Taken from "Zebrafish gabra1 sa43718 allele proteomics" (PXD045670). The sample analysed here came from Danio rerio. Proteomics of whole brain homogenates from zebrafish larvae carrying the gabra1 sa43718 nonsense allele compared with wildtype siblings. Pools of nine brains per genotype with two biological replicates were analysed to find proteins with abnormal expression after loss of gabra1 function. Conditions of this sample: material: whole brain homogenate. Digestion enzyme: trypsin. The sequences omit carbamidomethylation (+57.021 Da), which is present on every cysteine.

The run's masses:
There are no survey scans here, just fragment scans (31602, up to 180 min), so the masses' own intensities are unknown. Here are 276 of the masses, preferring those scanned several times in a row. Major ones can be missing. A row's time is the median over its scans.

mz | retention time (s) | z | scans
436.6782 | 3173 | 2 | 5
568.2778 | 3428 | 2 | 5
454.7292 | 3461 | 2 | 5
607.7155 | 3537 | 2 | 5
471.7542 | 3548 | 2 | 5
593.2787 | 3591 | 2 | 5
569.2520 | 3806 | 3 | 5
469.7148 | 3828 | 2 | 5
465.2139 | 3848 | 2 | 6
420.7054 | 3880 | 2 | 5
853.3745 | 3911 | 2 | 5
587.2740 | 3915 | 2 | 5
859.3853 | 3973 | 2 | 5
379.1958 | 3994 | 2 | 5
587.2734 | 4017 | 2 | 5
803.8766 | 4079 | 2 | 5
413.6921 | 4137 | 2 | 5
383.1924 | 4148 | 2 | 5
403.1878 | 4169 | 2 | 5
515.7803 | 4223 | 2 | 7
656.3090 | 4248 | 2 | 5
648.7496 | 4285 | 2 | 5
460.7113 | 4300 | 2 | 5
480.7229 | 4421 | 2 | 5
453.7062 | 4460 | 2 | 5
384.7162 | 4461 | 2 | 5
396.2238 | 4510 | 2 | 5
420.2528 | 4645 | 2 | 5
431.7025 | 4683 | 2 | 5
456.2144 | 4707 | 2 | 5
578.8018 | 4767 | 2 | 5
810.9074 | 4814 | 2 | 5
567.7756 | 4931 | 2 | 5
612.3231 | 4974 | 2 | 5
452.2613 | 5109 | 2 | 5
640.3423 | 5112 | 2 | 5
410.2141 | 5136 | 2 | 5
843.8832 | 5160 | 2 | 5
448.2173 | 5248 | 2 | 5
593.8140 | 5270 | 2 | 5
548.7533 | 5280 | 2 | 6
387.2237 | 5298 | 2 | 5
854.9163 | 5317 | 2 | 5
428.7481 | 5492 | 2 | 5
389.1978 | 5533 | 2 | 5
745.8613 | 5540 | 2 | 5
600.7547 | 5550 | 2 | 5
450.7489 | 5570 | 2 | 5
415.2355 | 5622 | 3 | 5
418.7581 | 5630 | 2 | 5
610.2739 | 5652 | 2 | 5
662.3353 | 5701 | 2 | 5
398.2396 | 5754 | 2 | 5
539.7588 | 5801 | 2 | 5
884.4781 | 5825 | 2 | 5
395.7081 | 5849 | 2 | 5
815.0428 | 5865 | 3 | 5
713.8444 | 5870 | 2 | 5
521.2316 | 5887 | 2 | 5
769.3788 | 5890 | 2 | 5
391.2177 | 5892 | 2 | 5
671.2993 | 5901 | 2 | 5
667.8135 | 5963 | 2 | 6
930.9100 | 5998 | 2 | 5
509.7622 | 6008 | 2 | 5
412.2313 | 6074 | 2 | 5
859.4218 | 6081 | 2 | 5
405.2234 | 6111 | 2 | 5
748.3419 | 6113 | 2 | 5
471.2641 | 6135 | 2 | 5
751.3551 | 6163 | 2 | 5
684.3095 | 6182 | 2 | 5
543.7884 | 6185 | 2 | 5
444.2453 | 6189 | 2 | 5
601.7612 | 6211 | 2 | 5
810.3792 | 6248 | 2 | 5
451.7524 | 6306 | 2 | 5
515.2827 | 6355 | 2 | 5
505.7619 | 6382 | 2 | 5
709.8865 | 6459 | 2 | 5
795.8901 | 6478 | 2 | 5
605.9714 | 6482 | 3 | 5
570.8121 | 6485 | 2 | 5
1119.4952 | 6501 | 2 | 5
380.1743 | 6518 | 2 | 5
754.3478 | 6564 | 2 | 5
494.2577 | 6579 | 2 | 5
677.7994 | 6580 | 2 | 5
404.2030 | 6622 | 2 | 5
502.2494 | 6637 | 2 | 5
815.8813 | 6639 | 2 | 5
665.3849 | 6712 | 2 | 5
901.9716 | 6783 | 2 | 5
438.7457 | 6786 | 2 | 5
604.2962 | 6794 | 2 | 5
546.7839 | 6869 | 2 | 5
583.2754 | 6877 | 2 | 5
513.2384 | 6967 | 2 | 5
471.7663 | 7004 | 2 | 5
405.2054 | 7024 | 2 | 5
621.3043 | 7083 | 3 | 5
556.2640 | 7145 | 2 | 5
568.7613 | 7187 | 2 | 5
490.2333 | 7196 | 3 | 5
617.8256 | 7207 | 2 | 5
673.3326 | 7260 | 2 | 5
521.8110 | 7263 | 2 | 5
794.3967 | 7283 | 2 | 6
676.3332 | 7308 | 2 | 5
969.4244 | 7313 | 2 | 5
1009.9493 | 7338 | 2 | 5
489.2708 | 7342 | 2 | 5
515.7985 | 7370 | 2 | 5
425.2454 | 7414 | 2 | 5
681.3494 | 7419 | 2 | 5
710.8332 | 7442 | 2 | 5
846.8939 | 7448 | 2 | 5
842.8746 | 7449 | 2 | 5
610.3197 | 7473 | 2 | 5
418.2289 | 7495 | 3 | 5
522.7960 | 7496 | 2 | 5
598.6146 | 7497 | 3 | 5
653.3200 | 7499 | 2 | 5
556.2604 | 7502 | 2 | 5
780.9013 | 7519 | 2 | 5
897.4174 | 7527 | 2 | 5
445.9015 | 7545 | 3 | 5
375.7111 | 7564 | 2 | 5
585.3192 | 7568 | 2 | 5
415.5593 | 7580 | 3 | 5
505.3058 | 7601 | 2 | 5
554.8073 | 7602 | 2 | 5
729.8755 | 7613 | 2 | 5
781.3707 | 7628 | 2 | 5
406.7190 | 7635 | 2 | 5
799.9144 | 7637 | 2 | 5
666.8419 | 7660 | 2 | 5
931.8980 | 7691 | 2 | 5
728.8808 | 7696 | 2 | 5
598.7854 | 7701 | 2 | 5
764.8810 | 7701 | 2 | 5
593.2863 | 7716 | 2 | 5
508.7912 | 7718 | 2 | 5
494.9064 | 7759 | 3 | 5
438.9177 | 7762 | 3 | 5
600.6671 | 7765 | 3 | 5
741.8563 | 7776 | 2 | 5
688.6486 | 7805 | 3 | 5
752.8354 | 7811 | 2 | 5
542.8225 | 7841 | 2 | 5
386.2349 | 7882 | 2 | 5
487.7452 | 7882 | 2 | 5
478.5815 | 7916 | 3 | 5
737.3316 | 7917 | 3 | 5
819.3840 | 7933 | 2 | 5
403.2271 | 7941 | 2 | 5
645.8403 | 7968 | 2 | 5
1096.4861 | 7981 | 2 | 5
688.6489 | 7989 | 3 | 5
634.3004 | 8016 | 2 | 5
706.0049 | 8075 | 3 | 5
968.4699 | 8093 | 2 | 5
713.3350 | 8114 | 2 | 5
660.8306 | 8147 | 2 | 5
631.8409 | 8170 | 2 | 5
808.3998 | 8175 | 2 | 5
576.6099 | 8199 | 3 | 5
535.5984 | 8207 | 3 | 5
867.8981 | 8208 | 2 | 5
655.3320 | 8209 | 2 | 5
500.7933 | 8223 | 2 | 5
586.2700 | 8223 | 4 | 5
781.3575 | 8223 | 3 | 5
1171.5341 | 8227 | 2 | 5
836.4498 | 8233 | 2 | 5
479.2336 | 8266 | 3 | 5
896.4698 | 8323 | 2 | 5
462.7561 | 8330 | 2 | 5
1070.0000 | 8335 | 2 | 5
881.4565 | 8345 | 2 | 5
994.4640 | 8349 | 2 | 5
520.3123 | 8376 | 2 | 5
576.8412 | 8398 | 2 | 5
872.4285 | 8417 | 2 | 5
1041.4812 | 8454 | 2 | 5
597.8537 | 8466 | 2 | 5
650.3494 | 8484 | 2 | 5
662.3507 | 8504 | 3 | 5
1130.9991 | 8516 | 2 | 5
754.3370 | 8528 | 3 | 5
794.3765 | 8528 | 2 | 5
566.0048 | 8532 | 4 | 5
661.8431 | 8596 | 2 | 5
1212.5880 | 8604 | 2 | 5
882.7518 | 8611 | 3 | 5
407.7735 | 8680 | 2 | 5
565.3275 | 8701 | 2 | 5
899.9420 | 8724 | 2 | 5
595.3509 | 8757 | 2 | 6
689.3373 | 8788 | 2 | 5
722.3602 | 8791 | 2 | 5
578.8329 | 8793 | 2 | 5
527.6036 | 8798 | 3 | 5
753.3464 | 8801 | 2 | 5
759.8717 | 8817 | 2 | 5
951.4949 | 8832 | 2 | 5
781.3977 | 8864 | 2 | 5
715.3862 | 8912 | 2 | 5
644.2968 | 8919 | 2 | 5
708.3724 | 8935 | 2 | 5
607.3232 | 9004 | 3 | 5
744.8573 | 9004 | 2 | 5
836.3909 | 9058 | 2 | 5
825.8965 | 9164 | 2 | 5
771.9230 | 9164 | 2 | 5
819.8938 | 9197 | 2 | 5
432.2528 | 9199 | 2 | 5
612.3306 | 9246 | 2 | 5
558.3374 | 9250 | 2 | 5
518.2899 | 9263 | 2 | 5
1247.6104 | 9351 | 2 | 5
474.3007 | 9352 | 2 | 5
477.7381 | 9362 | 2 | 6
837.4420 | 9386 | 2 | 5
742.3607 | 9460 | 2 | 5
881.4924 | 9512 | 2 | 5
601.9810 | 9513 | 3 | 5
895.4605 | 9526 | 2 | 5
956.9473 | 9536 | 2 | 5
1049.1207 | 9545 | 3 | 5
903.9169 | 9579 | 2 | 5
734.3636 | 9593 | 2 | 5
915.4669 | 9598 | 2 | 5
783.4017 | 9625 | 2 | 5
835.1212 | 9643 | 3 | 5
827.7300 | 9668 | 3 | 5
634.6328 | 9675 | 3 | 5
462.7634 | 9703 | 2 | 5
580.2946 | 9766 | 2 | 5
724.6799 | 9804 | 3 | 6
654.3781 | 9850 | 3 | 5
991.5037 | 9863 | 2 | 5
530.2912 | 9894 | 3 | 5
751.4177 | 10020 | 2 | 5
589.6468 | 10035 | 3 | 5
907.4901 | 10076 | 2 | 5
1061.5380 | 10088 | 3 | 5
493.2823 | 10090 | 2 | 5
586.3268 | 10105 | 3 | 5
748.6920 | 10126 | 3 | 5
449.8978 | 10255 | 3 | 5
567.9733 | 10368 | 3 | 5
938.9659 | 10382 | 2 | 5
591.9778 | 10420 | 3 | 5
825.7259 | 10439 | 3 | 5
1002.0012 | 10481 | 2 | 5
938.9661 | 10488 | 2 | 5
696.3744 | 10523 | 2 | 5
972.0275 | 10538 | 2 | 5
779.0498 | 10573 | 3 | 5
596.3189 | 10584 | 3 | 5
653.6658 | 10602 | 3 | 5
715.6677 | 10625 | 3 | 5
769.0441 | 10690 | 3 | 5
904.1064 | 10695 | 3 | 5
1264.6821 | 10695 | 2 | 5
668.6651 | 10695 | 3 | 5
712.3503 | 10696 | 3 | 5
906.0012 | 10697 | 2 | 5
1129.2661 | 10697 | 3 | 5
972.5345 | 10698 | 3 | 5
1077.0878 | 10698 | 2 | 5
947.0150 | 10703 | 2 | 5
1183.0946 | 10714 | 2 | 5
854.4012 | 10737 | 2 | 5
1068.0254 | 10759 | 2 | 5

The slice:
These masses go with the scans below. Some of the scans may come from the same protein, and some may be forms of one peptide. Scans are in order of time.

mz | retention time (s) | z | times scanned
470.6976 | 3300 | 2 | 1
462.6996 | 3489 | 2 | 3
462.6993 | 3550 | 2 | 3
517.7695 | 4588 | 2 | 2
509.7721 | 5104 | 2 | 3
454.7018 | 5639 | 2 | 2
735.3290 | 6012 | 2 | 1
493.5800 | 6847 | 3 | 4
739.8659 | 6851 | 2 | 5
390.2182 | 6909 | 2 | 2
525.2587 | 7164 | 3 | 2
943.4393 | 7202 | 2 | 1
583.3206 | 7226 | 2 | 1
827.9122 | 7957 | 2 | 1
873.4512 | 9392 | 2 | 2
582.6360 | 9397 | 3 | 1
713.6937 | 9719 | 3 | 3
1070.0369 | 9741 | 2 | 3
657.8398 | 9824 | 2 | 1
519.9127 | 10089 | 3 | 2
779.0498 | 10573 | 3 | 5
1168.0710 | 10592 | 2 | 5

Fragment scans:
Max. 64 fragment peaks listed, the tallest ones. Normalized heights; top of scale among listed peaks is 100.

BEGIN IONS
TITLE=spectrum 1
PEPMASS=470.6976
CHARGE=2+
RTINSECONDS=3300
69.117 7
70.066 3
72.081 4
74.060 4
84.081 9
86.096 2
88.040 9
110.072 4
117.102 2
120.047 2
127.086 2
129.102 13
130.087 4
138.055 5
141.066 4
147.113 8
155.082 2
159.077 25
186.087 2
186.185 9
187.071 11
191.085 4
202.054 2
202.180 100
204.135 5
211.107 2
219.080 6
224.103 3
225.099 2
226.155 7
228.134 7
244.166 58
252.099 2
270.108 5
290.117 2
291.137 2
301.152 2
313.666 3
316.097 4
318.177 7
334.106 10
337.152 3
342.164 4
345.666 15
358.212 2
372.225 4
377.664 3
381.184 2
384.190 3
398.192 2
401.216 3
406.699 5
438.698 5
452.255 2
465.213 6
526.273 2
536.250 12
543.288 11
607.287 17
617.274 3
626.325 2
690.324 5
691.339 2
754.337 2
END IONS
Call: DAM[Oxidation]AAM[Oxidation]NGK
Certainty: 99%
From: Cold inducible RNA binding protein b isoform X1 (cirbpb, A0AC58IF24)
Matched peaks:
ion	m/z
y1	147.113
y2	204.135
y3	318.177
y4	465.213
y5	536.250
y6	607.287
y7(2+)	377.664
b2	187.071
b3	334.106
y1-H2O	129.102
y1-NH3	130.087
y3-NH3	301.152
y4-CH4SO	401.216
y6-CH4SO	543.288
y7-CH4SO	690.324
y7-CH4SO(2+)	345.666
b3-CH4SO	270.108
b3-H2O	316.097
a1	88.040
a2	159.077
parent-CH4SO(2+)	438.698
int(AM[Oxidation]A)	290.117
imm(K-NH3)	84.081

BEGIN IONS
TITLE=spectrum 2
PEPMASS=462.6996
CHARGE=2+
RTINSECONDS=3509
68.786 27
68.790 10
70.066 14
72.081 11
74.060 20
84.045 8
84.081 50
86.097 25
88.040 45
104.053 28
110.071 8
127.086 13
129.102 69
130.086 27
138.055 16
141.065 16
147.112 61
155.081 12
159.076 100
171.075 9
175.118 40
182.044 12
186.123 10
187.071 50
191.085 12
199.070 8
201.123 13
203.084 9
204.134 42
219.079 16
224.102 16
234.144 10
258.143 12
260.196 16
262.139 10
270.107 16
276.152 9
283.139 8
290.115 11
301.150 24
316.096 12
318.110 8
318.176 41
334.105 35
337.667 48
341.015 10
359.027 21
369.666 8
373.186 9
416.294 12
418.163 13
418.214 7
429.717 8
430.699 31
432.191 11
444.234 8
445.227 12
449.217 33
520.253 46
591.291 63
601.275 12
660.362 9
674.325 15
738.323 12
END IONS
Against scan 1, the neutral mass is about 16.00 Da lighter. Recurring here: that scan's b2, b3, y1, y2 and y3. Shifted by that mass, divided by the ion's charge: that scan's y4 to 449.217, y5 to 520.253, y6 to 591.291, y7(2+) to 369.666.
Call: DAM[Oxidation]AAMNGK
Certainty: 99%
From: Cold inducible RNA binding protein b isoform X1 (cirbpb, A0AC58IF24)
Matched peaks:
ion	m/z
y1	147.112
y2	204.134
y3	318.176
y4	449.217
y5	520.253
y6	591.291
y7	738.323
y7(2+)	369.666
b2	187.071
b3	334.105
y1-H2O	129.102
y1-NH3	130.086
y2-H2O	186.123
y3-NH3	301.150
y4-NH3	432.191
y7-CH4SO	674.325
y7-CH4SO(2+)	337.667
b3-CH4SO	270.107
b3-H2O	316.096
a1	88.040
a2	159.076
parent-CH4SO(2+)	430.699
int(AM[Oxidation]-CO)	191.085
int(AM)	203.084
int(AM[Oxidation])	219.079
int(AM[Oxidation]A)	290.115
imm(K-NH3)	84.081
imm(M)	104.053

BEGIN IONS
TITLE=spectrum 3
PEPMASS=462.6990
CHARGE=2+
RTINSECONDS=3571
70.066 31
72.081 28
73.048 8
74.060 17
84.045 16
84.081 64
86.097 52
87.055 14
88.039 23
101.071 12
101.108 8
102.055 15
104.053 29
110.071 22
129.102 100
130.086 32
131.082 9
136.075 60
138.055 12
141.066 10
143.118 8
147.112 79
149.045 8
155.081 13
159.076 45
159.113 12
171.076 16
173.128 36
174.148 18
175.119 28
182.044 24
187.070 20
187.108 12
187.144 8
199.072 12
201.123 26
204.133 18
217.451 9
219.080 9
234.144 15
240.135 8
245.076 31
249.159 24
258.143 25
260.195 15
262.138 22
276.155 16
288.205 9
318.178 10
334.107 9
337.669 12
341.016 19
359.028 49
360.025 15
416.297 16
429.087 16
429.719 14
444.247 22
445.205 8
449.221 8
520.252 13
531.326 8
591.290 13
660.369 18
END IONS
Same precursor as scan 2. The peaks in common include scan 2's b2, b3, y1, y2, y3, y4, y5 and y6.
Call: DAM[Oxidation]AAMNGK
Certainty: 99%
From: Cold inducible RNA binding protein b isoform X1 (cirbpb, A0AC58IF24)
Matched peaks:
ion	m/z
y1	147.112
y2	204.133
y3	318.178
y4	449.221
y5	520.252
y6	591.290
b2	187.070
b3	334.107
y1-H2O	129.102
y1-NH3	130.086
y2-NH3	187.108
a1	88.039
a2	159.076
imm(K-NH3)	84.081
imm(N)	87.055
imm(K)	101.108
imm(M)	104.053

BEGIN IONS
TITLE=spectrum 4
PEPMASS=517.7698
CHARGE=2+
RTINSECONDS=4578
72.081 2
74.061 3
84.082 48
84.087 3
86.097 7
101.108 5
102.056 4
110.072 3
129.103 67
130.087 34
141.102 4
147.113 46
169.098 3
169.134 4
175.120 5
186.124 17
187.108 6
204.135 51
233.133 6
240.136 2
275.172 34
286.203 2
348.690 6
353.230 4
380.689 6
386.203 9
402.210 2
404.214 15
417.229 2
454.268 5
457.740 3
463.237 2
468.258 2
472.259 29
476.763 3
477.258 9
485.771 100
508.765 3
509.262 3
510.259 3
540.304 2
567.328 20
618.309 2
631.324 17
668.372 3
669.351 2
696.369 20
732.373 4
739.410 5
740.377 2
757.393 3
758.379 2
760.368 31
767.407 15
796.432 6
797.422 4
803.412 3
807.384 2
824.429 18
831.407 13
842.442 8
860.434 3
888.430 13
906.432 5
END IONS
Call: M[Oxidation]IRVDEAGK
Certainty: 99%
From: Cold inducible RNA binding protein b isoform X1 (cirbpb, A0AC58IF24)
Matched peaks:
ion	m/z
y1	147.113
y2	204.135
y3	275.172
y4	404.214
y6	618.309
b3	417.229
b5	631.324
b6	760.368
b6(2+)	380.689
b7	831.407
b8	888.430
y1-H2O	129.103
y1-NH3	130.087
y2-H2O	186.124
y2-NH3	187.108
y4-H2O	386.203
y7-NH3	757.393
b3-CH4SO	353.230
b5-CH4SO	567.328
b6-CH4SO	696.369
b7-CH4SO	767.407
b8-CH4SO	824.429
a2	233.133
a6	732.373
a7	803.412
a8	860.434
parent-CH4SO(2+)	485.771
parent-H2O(2+)	508.765
parent-NH3(2+)	509.262
imm(V)	72.081
imm(K-NH3)	84.082
imm(L/I)	86.097
imm(K)	101.108
imm(E)	102.056

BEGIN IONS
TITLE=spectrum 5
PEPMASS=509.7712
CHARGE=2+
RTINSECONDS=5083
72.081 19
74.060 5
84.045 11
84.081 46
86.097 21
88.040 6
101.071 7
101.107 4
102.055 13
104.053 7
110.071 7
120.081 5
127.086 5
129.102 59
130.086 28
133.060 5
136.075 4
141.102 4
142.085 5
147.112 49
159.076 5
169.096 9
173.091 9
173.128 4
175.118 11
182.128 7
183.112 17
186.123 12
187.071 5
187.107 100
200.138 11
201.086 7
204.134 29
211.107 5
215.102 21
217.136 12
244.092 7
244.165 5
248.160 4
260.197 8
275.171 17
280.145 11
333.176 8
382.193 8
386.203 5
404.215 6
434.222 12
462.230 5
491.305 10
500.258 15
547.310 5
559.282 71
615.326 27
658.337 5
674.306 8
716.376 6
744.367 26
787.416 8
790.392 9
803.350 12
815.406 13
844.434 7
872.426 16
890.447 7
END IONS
Relative to scan 4, this peptide measures about 16.00 Da lighter. Shared peaks include scan 4's y1, y2, y3 and y4. Moved by the same mass: scan 4's b5 to 615.326, b6 to 744.367, b7 to 815.406, b8 to 872.426.
Call: MIRVDEAGK
Certainty: 99%
From: Cold inducible RNA binding protein b isoform X1 (cirbpb, A0AC58IF24)
Matched peaks:
ion	m/z
y1	147.112
y2	204.134
y3	275.171
y4	404.215
b5	615.326
b6	744.367
b7	815.406
b8	872.426
y1-H2O	129.102
y1-NH3	130.086
y2-H2O	186.123
y2-NH3	187.107
y4-H2O	386.203
a2	217.136
a6	716.376
a7	787.416
a8	844.434
int(EA-CO)	173.091
int(EA)	201.086
int(VD)	215.102
imm(V)	72.081
imm(E-H2O)	84.045
imm(K-NH3)	84.081
imm(L/I)	86.097
imm(D)	88.040
imm(K)	101.107
imm(E)	102.055
imm(M)	104.053

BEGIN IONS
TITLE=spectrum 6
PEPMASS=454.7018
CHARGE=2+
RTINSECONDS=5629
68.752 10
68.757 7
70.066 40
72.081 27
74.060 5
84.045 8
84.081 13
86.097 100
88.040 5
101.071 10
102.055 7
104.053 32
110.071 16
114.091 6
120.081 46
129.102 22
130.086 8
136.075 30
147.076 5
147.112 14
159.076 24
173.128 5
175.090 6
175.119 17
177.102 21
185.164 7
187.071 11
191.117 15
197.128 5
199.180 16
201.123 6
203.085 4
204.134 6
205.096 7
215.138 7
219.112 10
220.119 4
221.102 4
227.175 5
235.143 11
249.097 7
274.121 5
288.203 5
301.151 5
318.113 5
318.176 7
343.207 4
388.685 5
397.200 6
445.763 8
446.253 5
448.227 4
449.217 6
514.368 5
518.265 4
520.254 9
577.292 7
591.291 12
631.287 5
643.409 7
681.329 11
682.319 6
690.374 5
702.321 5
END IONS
Relative to scan 3, the neutral mass is about 15.99 Da lighter. Shared peaks include that scan's b2, y1, y2, y3, y4, y5 and y6. Moved by the same mass: scan 3's b3 to 318.113.
Call: DAMAAMNGK
Certainty: 99%
From: Cold inducible RNA binding protein b isoform X1 (cirbpb, A0AC58IF24)
Matched peaks:
ion	m/z
y1	147.112
y2	204.134
y3	318.176
y4	449.217
y5	520.254
y6	591.291
b2	187.071
b3	318.113
y1-H2O	129.102
y1-NH3	130.086
y3-NH3	301.151
a1	88.040
a2	159.076
imm(K-NH3)	84.081
imm(M)	104.053

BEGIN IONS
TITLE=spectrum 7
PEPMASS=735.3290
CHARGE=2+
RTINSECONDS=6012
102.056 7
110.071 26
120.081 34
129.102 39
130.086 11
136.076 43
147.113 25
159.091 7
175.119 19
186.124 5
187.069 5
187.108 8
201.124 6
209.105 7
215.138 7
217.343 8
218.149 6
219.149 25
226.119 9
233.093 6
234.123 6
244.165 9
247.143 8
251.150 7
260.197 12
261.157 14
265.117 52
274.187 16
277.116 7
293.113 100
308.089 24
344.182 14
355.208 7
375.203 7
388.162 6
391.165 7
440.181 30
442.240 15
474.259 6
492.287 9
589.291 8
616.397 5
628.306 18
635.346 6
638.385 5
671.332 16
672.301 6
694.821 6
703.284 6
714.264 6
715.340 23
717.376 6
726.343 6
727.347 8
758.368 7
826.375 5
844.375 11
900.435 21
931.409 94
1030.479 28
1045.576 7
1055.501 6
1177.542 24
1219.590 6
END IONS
Call: YEFVSESGESHAK
Certainty: 99%
From: Double-stranded RNA-specific editase 1 isoform X1 (adarb1b, A0A8M9Q590)
Matched peaks:
ion	m/z
y1	147.113
y2	218.149
y3	355.208
y4	442.240
y6	628.306
y7	715.340
y8	844.375
y9	931.409
y10	1030.479
y11	1177.542
b2	293.113
b3	440.181
y1-H2O	129.102
y1-NH3	130.086
y2-NH3	201.124
y8-H2O	826.375
a2	265.117
int(GE)	187.069
int(VS)	187.108
int(HA)	209.105
int(FV-CO)	219.149
int(FV)	247.143
int(EF)	277.116
imm(E)	102.056
imm(H)	110.071
imm(F)	120.081
imm(Y)	136.076

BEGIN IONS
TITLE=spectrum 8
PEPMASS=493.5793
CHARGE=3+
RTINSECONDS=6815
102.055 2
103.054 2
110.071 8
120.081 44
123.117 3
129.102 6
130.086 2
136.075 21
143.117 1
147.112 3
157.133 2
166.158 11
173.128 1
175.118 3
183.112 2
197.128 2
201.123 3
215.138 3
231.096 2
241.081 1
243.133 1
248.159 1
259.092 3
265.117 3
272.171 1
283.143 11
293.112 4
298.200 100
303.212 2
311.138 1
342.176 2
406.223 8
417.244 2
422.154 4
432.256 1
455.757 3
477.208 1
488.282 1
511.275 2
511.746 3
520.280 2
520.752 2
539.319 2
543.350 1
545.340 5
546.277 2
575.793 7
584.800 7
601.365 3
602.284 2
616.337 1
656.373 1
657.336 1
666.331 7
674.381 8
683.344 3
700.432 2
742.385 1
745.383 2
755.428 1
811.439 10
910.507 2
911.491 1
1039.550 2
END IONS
Call: FYEEVHELERK
Certainty: 99%
From: Nucleosome assembly protein 1-like 1 isoform X1 (nap1l1, A0A8M2BJ06)
Matched peaks:
ion	m/z
y1	147.112
y2	303.212
y3	432.256
y4	545.340
y5	674.381
y6	811.439
y6(2+)	406.223
y7	910.507
y7(2+)	455.757
y8	1039.550
y8(2+)	520.280
y9(2+)	584.800
y10(2+)	666.331
b2	311.138
y1-H2O	129.102
y1-NH3	130.086
y5-H2O	656.373
y8-H2O(2+)	511.275
y9-H2O(2+)	575.793
a2	283.143
int(EL-CO)	215.138
int(EE-CO)	231.096
int(EE-H2O)	241.081
int(EL)	243.133
int(EE)	259.092
int(YE-CO)	265.117
int(YE)	293.112
int(YEE)	422.154
imm(E)	102.055
imm(H)	110.071
imm(F)	120.081
imm(Y)	136.075

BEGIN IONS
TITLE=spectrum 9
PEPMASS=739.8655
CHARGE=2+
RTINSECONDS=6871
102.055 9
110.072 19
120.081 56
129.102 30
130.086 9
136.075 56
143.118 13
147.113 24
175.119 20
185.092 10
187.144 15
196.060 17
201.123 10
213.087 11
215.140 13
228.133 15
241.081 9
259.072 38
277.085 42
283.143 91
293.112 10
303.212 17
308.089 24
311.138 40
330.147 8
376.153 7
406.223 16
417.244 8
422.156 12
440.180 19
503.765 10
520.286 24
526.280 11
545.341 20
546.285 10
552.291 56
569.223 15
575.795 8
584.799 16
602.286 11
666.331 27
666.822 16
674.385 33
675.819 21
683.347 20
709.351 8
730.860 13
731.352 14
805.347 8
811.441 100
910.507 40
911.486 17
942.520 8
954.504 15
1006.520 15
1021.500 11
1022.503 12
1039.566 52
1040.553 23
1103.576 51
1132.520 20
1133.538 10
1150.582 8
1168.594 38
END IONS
Same neutral mass as scan 8, in a different charge state. Recurring here: that scan's y4, y5, y6, y6(2+), y7, y8(2+), y9(2+) and y10(2+).
Call: FYEEVHELERK
Certainty: 99%
From: Nucleosome assembly protein 1-like 1 isoform X1 (nap1l1, A0A8M2BJ06)
Matched peaks:
ion	m/z
y1	147.113
y2	303.212
y4	545.341
y5	674.385
y6	811.441
y6(2+)	406.223
y7	910.507
y8(2+)	520.286
y9	1168.594
y9(2+)	584.799
y10(2+)	666.331
b2	311.138
b3	440.180
b4	569.223
b6	805.347
b10(2+)	666.822
y1-H2O	129.102
y1-NH3	130.086
y9-H2O	1150.582
y9-H2O(2+)	575.795
a2	283.143
parent-H2O(2+)	730.860
parent-NH3(2+)	731.352
int(YE)	293.112
int(YEE)	422.156
imm(E)	102.055
imm(H)	110.072
imm(F)	120.081
imm(Y)	136.075

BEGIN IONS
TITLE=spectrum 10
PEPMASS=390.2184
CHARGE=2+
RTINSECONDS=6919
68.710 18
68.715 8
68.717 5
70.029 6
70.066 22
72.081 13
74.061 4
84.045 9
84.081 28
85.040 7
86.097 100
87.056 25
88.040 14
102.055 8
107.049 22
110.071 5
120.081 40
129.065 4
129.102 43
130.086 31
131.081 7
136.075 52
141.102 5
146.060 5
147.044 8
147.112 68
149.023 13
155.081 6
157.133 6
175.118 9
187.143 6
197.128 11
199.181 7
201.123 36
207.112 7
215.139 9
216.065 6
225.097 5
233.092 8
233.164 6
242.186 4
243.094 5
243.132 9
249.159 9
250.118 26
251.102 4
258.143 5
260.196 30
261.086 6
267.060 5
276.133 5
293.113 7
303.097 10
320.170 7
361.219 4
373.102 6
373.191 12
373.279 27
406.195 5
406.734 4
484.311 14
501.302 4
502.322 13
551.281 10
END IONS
Call: unidentified

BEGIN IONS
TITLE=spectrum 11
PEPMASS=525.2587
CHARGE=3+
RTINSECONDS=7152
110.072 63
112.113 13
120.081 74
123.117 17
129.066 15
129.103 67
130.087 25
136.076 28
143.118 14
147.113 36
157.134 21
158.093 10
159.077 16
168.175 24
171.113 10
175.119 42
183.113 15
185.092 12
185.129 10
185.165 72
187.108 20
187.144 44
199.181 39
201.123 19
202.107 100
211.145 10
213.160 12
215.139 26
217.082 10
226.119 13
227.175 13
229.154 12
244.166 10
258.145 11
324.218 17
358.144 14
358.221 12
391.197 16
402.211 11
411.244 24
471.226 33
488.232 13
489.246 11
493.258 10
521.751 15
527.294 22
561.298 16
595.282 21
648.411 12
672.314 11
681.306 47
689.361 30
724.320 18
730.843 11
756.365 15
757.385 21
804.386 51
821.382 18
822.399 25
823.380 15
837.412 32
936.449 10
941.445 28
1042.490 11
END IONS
Call: LVGDFTHDQAVSER
Certainty: 99%
From: Nuclear pore complex protein Nup205 isoform X1 (nup205, A0A8M9PFD6)
Matched peaks:
ion	m/z
y1	175.119
y3	391.197
y5	561.298
y6	689.361
y7	804.386
y8	941.445
y8(2+)	471.226
y9	1042.490
y9(2+)	521.751
y10(2+)	595.282
y12(2+)	681.306
y13(2+)	730.843
b2	213.160
y1-NH3	158.093
a2	185.165
int(AVS)	258.145
imm(H)	110.072
imm(F)	120.081

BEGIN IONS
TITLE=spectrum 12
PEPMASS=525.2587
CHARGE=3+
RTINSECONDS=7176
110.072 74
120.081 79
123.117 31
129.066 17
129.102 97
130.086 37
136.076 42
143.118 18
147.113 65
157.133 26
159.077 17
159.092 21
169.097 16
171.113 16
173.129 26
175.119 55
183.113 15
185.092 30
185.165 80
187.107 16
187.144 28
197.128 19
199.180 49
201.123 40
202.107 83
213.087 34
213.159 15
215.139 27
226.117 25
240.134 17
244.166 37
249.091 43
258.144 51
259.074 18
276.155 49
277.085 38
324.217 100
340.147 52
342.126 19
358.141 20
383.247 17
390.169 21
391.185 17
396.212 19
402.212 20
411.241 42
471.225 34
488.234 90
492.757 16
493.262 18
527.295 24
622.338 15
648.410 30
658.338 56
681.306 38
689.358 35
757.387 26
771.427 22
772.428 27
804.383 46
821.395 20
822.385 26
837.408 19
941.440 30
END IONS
The same precursor as scan 11 and at about the same time. Recurring here: scan 11's b2, y1, y6, y7, y8, y8(2+) and y12(2+).
Call: LVGDFTHDQAVSER
Certainty: 90%
From: Nuclear pore complex protein Nup205 isoform X1 (nup205, A0A8M9PFD6)
Matched peaks:
ion	m/z
y1	175.119
y6	689.358
y7	804.383
y8	941.440
y8(2+)	471.225
y12(2+)	681.306
b2	213.159
a2	185.165
int(AVS-H2O)	240.134
int(AVS)	258.144
imm(H)	110.072
imm(F)	120.081

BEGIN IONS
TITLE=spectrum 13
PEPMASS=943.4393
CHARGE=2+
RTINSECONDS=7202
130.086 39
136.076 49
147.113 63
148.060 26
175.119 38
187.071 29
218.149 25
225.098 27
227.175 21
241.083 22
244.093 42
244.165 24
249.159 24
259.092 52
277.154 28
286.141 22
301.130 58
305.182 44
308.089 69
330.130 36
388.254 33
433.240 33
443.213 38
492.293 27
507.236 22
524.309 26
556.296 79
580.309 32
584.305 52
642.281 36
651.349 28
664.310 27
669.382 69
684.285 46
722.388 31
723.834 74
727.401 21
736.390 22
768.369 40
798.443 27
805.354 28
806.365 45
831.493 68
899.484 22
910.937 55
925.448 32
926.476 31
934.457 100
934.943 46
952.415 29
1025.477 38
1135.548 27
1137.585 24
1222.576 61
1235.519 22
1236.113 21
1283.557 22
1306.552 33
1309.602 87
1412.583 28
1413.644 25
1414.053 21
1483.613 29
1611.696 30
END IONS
Call: YLYHSSSNPDAAFQSAK
Certainty: 99%
From: Nuclear pore complex protein Nup205 isoform X1 (nup205, A0A8M9PFD6)
Matched peaks:
ion	m/z
y1	147.113
y2	218.149
y3	305.182
y4	433.240
y5	580.309
y6	651.349
y7	722.388
y9	934.457
y11	1135.548
y12	1222.576
y13	1309.602
y14(2+)	723.834
y15(2+)	805.354
b2	277.154
b5	664.310
b8	952.415
b11	1235.519
b12	1306.552
y1-NH3	130.086
a2	249.159
imm(Y)	136.076
Looks chimeric with: HAALVEM[Oxidation]QEEEEAAGEE/2 at m/z 944.40, with y1 148.060, b5 492.293, b7 768.369, b9 1025.477, b11 1283.557, b15 1611.696

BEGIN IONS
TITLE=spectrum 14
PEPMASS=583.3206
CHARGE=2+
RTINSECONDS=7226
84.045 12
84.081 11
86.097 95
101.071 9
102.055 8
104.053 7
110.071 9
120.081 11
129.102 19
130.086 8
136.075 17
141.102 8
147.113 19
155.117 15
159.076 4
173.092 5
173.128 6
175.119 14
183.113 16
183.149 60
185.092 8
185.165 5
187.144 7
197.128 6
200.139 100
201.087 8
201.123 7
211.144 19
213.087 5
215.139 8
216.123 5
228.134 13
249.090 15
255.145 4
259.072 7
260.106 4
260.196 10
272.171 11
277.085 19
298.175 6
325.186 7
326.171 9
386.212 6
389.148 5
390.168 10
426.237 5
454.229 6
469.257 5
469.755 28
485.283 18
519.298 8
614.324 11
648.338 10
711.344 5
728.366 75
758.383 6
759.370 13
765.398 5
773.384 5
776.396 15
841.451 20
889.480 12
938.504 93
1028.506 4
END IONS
Call: GLGPLNGEVGPR
Certainty: 45%
Lower-ranked matches: GLPGLNGEVGPR 25%
The order of two neighbouring residues is in doubt.
Matched peaks for the leading candidate:
ion	m/z
y1	175.119
y2	272.171
y6	614.324
y7	728.366
y8	841.451
y9	938.504
y9(2+)	469.755
b3	228.134
b4	325.186
y2-NH3	255.145
y7-NH3	711.344
a3	200.139
int(PL-CO)	183.149
int(PL)	211.144
imm(E-H2O)	84.045
imm(L/I)	86.097
imm(E)	102.055
Looks chimeric with: M[Oxidation]EIQEMQLK/2 at m/z 583.28, with y1 147.113, y2 260.196, b2 277.085, b3 390.168, y4 519.298, y5 648.338, y6 776.396, y7 889.480

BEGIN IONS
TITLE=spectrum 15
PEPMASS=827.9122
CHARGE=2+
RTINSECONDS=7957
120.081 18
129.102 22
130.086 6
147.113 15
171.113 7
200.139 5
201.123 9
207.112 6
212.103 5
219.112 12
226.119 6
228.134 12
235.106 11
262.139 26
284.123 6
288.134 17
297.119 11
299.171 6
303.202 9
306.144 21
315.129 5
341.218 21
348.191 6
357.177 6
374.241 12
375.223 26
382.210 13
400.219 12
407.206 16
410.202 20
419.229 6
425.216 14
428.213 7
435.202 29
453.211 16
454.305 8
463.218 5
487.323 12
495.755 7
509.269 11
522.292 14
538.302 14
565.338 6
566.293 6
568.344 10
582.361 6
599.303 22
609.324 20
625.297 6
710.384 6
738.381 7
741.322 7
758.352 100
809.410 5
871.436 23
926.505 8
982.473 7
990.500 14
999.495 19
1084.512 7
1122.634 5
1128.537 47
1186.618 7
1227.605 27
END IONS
Call: EGAGLVEQLPNGSGGGGR
Certainty: 90%
From: Double-stranded RNA-specific editase 1 isoform X1 (adarb1b, A0A8M9Q590)
Matched peaks:
ion	m/z
y9	758.352
y10	871.436
y11	999.495
y12	1128.537
y13	1227.605
b4	315.129
b5	428.213
y9-NH3	741.322
y11-NH3	982.473
b4-H2O	297.119
b5-H2O	410.202
b6-H2O	509.269
a5	400.219
int(GAGL)	299.171
int(AGLV)	341.218
int(VEQ)	357.177
int(LPNG)	382.210

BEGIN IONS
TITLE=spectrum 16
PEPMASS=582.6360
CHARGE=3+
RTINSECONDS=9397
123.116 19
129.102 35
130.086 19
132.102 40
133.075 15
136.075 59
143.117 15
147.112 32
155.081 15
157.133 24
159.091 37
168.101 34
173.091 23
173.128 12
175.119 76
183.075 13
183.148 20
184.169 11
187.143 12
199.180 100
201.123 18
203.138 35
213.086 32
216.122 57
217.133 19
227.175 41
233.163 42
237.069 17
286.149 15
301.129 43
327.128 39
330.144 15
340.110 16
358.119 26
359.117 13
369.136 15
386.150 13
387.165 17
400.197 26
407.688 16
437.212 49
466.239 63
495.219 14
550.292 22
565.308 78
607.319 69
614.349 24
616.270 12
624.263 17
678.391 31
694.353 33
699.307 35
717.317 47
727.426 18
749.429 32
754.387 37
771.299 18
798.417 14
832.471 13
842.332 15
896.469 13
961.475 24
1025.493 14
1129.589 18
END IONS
Call: LIPDNPAEM[Oxidation]ALVYQR
Certainty: 99%
From: Glutathione S-transferase rho (gstr, Q1L907)
Matched peaks:
ion	m/z
y1	175.119
y3	466.239
y4	565.308
y5	678.391
y6	749.429
y7	896.469
b2	227.175
y2-NH3	286.149
y7-CH4SO	832.471
a2	199.180
int(PDN)	327.128
int(PDNPA)	495.219
int(PDNPAE)	624.263
imm(Y)	136.075

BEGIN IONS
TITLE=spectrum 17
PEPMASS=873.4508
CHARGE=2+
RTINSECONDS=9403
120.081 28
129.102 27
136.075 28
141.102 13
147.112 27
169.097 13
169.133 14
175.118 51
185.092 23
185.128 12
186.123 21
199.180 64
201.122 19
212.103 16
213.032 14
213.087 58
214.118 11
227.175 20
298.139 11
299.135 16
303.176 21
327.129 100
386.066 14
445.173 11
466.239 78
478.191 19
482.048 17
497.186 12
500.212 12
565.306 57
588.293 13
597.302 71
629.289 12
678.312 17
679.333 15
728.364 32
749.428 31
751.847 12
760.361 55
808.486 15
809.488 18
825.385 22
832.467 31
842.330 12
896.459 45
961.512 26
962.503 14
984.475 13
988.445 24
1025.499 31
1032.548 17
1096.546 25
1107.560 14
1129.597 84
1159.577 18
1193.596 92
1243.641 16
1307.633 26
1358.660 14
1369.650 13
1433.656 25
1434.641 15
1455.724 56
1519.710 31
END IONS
Same neutral mass as scan 16, in a different charge state and at about the same time. Shared peaks include that scan's b2, y1, y3, y4, y6 and y7.
Call: LIPDNPAEM[Oxidation]ALVYQR
Certainty: 99%
From: Glutathione S-transferase rho (gstr, Q1L907)
Matched peaks:
ion	m/z
y1	175.118
y2	303.176
y3	466.239
y4	565.306
y6	749.428
y7	896.459
y8	1025.499
y9	1096.546
y10	1193.596
y10(2+)	597.302
y11	1307.633
y13	1519.710
y13(2+)	760.361
b2	227.175
y7-CH4SO	832.467
y8-CH4SO	961.512
y9-CH4SO	1032.548
y10-CH4SO	1129.597
y10-H2O(2+)	588.293
y11-CH4SO	1243.641
y12-CH4SO	1358.660
y13-CH4SO	1455.724
y13-CH4SO(2+)	728.364
y13-NH3(2+)	751.847
a2	199.180
int(PA-CO)	141.102
int(PA)	169.097
int(PD-CO)	185.092
int(AL)	185.128
int(NP)	212.103
int(PD)	213.087
int(PAE)	298.139
int(PDN)	327.129
int(PAEM[Oxidation])	445.173
int(PAEM[Oxidation]AL)	629.289
imm(Y)	136.075

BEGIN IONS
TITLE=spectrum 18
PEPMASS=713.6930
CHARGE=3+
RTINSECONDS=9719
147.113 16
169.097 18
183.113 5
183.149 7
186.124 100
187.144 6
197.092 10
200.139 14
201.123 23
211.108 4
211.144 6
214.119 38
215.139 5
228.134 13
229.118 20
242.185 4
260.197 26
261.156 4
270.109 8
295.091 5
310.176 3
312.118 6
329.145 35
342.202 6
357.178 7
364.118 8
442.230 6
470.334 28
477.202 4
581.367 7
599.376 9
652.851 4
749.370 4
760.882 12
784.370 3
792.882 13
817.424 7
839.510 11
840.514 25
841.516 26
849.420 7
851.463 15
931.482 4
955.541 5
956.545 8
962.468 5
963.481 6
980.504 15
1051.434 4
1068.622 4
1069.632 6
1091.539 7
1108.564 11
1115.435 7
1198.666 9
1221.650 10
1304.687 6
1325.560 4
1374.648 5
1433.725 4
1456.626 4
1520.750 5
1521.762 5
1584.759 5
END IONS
Call: NVDLLSEM[Oxidation]LQEHDEPILK
Certainty: 99%
From: Nucleosome assembly protein 1-like 1 isoform X1 (nap1l1, A0A8M2BJ06)
Matched peaks:
ion	m/z
y1	147.113
y2	260.197
y3(2+)	187.144
y4	470.334
y5	599.376
y7	851.463
y8	980.504
y9	1108.564
y10	1221.650
y12(2+)	749.370
y13	1584.759
y13(2+)	792.882
y14(2+)	849.420
y16(2+)	963.481
b2	214.119
b3	329.145
b4	442.230
y2-H2O	242.185
y5-H2O	581.367
y9-NH3	1091.539
y11-CH4SO	1304.687
y12-CH4SO	1433.725
y13-CH4SO	1520.750
y13-CH4SO(2+)	760.882
y13-NH3(2+)	784.370
y14-CH4SO(2+)	817.424
y16-CH4SO(2+)	931.482
b2-NH3	197.092
b3-NH3	312.118
a2	186.124
int(LS-H2O)	183.113
int(PI-CO)	183.149
int(LS)	201.123
int(PI)	211.144
int(DL)	229.118
int(DLL)	342.202
int(SEM[Oxidation])	364.118
int(LSEM[Oxidation])	477.202
y13-CH4SO+i	1521.762

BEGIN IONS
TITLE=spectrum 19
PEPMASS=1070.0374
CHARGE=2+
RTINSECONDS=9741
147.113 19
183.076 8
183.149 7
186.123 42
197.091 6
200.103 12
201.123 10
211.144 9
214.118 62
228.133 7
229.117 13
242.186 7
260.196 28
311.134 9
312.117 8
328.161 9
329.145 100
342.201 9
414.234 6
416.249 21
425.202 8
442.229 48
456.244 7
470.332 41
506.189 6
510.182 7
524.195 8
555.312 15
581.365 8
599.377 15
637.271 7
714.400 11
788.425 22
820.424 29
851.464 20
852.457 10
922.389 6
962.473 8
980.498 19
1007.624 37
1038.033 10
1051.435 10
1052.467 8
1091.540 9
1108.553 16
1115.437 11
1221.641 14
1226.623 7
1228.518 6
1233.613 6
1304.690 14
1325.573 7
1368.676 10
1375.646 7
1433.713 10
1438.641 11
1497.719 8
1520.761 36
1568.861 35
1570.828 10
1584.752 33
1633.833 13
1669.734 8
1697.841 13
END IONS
Same neutral mass as scan 18, in a different charge state and at about the same time. The peaks in common include that scan's y2, y4, y5, y7, y8, y9, y10 and y13.
Call: NVDLLSEM[Oxidation]LQEHDEPILK
Certainty: 99%
From: Nucleosome assembly protein 1-like 1 isoform X1 (nap1l1, A0A8M2BJ06)
Matched peaks:
ion	m/z
y1	147.113
y2	260.196
y4	470.332
y5	599.377
y6	714.400
y7	851.464
y8	980.498
y9	1108.553
y10	1221.641
y11	1368.676
y12	1497.719
y13	1584.752
y14	1697.841
b2	214.118
b3	329.145
b4	442.229
b5	555.312
b14	1669.734
y2-H2O	242.186
y5-H2O	581.365
y9-NH3	1091.540
y13-CH4SO	1520.761
y14-CH4SO	1633.833
b2-NH3	197.091
b3-H2O	311.134
b3-NH3	312.117
b4-NH3	425.202
a2	186.123
a4	414.234
parent-CH4SO(2+)	1038.033
int(PI-CO)	183.149
int(LS)	201.123
int(PI)	211.144
int(DL)	229.117
int(DLL)	342.201

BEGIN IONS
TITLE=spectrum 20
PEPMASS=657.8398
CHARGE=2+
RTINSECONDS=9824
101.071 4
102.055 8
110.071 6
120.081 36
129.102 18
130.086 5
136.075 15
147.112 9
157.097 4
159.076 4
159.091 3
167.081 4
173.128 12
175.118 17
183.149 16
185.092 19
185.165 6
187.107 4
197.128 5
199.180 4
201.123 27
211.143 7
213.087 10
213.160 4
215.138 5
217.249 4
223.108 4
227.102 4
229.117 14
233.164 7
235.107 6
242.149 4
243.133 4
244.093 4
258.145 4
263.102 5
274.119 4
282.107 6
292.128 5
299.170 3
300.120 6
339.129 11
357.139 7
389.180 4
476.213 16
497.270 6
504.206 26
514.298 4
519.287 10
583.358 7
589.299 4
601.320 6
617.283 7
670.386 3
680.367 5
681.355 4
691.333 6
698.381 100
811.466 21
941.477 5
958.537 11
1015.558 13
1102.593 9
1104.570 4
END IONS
Call: DPSGFIPSPLER
Certainty: 99%
From: Nuclear pore complex protein Nup205 isoform X1 (nup205, A0A8M9PFD6)
Matched peaks:
ion	m/z
y1	175.118
y4	514.298
y6	698.381
y7	811.466
y8	958.537
y9	1015.558
y10	1102.593
b2	213.087
b3	300.120
b4	357.139
b5	504.206
b6	617.283
y4-NH3	497.270
y6-H2O	680.367
y6-NH3	681.355
b3-H2O	282.107
b4-H2O	339.129
a2	185.092
a5	476.213
a6	589.299
int(IP-CO)	183.149
int(IP)	211.143
int(LE-CO)	215.138
int(LE)	243.133
int(SGF-H2O)	274.119
int(SGF)	292.128
int(PSGF)	389.180
imm(E)	102.055
imm(F)	120.081

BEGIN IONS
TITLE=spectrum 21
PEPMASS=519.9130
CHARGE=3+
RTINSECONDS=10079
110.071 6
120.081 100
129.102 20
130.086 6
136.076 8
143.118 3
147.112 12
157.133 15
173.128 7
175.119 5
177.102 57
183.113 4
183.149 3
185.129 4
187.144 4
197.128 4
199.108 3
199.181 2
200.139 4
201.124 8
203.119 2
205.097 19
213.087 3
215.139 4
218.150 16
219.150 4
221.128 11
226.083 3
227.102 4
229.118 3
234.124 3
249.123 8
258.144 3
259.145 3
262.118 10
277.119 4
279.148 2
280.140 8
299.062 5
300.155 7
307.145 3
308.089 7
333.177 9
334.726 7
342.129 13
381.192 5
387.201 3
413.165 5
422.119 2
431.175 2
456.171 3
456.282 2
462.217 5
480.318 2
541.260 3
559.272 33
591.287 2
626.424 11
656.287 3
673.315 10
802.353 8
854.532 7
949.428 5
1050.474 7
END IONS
Call: GFGFVTFENPEDAK
Certainty: 99%
From: Cold inducible RNA binding protein b isoform X1 (cirbpb, A0AC58IF24)
Matched peaks:
ion	m/z
y1	147.112
y2	218.150
y3	333.177
y4	462.217
y5	559.272
y5(2+)	280.140
y6	673.315
y7	802.353
y8	949.428
y9	1050.474
b2	205.097
b3	262.118
y1-H2O	129.102
y1-NH3	130.086
y2-H2O	200.139
y2-NH3	201.124
y5-H2O	541.260
y6-NH3	656.287
b6-H2O	591.287
a2	177.102
a3	234.124
int(PE-CO)	199.108
int(TF-CO)	221.128
int(PE)	227.102
int(TF)	249.123
int(FE)	277.119
int(PED)	342.129
int(PEDA)	413.165
int(NPED)	456.171
imm(F)	120.081

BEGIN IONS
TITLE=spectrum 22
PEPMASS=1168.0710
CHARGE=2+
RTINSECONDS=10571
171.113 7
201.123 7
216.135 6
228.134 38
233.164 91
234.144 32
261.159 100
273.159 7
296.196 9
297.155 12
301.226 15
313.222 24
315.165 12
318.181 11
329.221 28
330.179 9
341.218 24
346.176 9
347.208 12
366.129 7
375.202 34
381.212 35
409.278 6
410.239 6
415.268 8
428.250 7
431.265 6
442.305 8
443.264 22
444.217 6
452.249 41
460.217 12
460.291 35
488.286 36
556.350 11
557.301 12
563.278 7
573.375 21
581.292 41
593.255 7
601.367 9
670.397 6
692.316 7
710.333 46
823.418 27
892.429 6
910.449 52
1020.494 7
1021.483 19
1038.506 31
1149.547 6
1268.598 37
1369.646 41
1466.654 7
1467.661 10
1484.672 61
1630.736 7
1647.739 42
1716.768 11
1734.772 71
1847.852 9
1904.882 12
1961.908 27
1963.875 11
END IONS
Call: LFIGGLSYDTTEQSLEEAFSK
Certainty: 99%
From: Cold inducible RNA binding protein b isoform X1 (cirbpb, A0AC58IF24)
Matched peaks:
ion	m/z
y2	234.144
y3	381.212
y4	452.249
y5	581.292
y6	710.333
y7	823.418
y8	910.449
y9	1038.506
y11	1268.598
y12	1369.646
y13	1484.672
y14	1647.739
y15	1734.772
y16	1847.852
y17	1904.882
y18	1961.908
b2	261.159
b4	431.265
b5	488.286
b6	601.367
y2-H2O	216.135
y5-H2O	563.278
y9-H2O	1020.494
y9-NH3	1021.483
y10-H2O	1149.547
y13-H2O	1466.654
y15-H2O	1716.768
b7-H2O	670.397
a2	233.164
a5	460.291
a6	573.375
int(IG)	171.113
int(LS)	201.123
int(IGG)	228.134
int(GGLS)	315.165
int(FIG)	318.181
int(IGGL)	341.218
int(SYD)	366.129
int(FIGG)	375.202
y13-H2O+i	1467.661

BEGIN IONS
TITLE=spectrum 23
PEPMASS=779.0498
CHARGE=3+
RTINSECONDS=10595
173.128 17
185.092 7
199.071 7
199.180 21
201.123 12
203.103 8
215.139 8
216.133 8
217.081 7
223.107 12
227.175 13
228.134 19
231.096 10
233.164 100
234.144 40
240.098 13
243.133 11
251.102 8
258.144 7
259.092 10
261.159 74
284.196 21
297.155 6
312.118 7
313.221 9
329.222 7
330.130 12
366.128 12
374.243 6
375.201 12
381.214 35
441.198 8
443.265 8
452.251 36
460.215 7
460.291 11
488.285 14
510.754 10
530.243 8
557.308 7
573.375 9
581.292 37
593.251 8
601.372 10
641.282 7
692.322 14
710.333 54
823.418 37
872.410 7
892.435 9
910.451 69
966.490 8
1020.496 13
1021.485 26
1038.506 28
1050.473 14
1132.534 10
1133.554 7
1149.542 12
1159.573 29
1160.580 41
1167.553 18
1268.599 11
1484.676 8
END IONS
The same neutral mass as scan 22, in a different charge state and at about the same time. Recurring here: scan 22's y4, y5, y6, y7, y8, y9, y11 and y13.
Call: LFIGGLSYDTTEQSLEEAFSK
Certainty: 99%
From: Cold inducible RNA binding protein b isoform X1 (cirbpb, A0AC58IF24)
Matched peaks:
ion	m/z
y2	234.144
y3	381.214
y4	452.251
y5	581.292
y6	710.333
y7	823.418
y8	910.451
y9	1038.506
y10	1167.553
y11	1268.599
y13	1484.676
b2	261.159
b3	374.243
b5	488.285
b6	601.372
b9	966.490
y2-H2O	216.133
y6-H2O	692.322
y8-H2O	892.435
y9-H2O	1020.496
y9-NH3	1021.485
y9-H2O(2+)	510.754
y10-H2O	1149.542
a2	233.164
a5	460.291
a6	573.375
int(LS-CO)	173.128
int(TT-H2O)	185.092
int(DT-H2O)	199.071
int(LS)	201.123
int(TT)	203.103
int(LE-CO)	215.139
int(DT)	217.081
int(SY-CO)	223.107
int(IGG)	228.134
int(TE)	231.096
int(LE)	243.133
int(SY)	251.102
int(GLS)	258.144
int(EE)	259.092
int(EEA-H2O)	312.118
int(EEA)	330.130
int(SYD)	366.128
int(FIGG)	375.201

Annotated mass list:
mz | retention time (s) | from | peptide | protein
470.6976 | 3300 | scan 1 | DAM[Oxidation]AAM[Oxidation]NGK | cirbpb
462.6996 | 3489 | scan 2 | DAM[Oxidation]AAMNGK | cirbpb
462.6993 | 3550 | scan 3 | DAM[Oxidation]AAMNGK | cirbpb
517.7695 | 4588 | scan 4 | M[Oxidation]IRVDEAGK | cirbpb
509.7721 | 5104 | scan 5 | MIRVDEAGK | cirbpb
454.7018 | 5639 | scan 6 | DAMAAMNGK | cirbpb
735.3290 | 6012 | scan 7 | YEFVSESGESHAK | adarb1b
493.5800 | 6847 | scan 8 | FYEEVHELERK | nap1l1
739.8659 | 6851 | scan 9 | FYEEVHELERK | nap1l1
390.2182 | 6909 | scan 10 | unknown | -
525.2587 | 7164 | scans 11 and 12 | LVGDFTHDQAVSER | nup205
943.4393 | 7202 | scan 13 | YLYHSSSNPDAAFQSAK | nup205
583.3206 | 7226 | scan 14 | GLGPLNGEVGPR (only a guess) | -
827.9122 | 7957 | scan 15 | EGAGLVEQLPNGSGGGGR | adarb1b
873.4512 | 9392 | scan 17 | LIPDNPAEM[Oxidation]ALVYQR | gstr
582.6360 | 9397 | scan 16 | LIPDNPAEM[Oxidation]ALVYQR | gstr
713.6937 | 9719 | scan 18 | NVDLLSEM[Oxidation]LQEHDEPILK | nap1l1
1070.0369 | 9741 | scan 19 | NVDLLSEM[Oxidation]LQEHDEPILK | nap1l1
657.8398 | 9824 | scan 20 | DPSGFIPSPLER | nup205
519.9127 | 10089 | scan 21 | GFGFVTFENPEDAK | cirbpb
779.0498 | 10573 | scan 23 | LFIGGLSYDTTEQSLEEAFSK | cirbpb
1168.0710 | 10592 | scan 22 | LFIGGLSYDTTEQSLEEAFSK | cirbpb

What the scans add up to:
- Scans 1, 2, 3, 4, 5, 6, 21, 22 and 23: 4 peptides of Cold inducible RNA binding protein b isoform X1 (cirbpb, A0AC58IF24). These scans cover residues 7-27, 47-69 and 75-83 of its 206 residues.
- Scans 7 and 15: 2 peptides of Double-stranded RNA-specific editase 1 isoform X1 (adarb1b, A0A8M9Q590). These scans cover residues 80-97 and 298-310 of its 750 residues.
- Scans 8, 9, 18 and 19: 2 peptides of Nucleosome assembly protein 1-like 1 isoform X1 (nap1l1, A0A8M2BJ06). These scans cover residues 94-104 and 176-193 of its 392 residues.
- Scans 11, 12, 13 and 20: 3 peptides of Nuclear pore complex protein Nup205 isoform X1 (nup205, A0A8M9PFD6). These scans cover residues 903-919, 934-947 and 1585-1596 of its 1999 residues.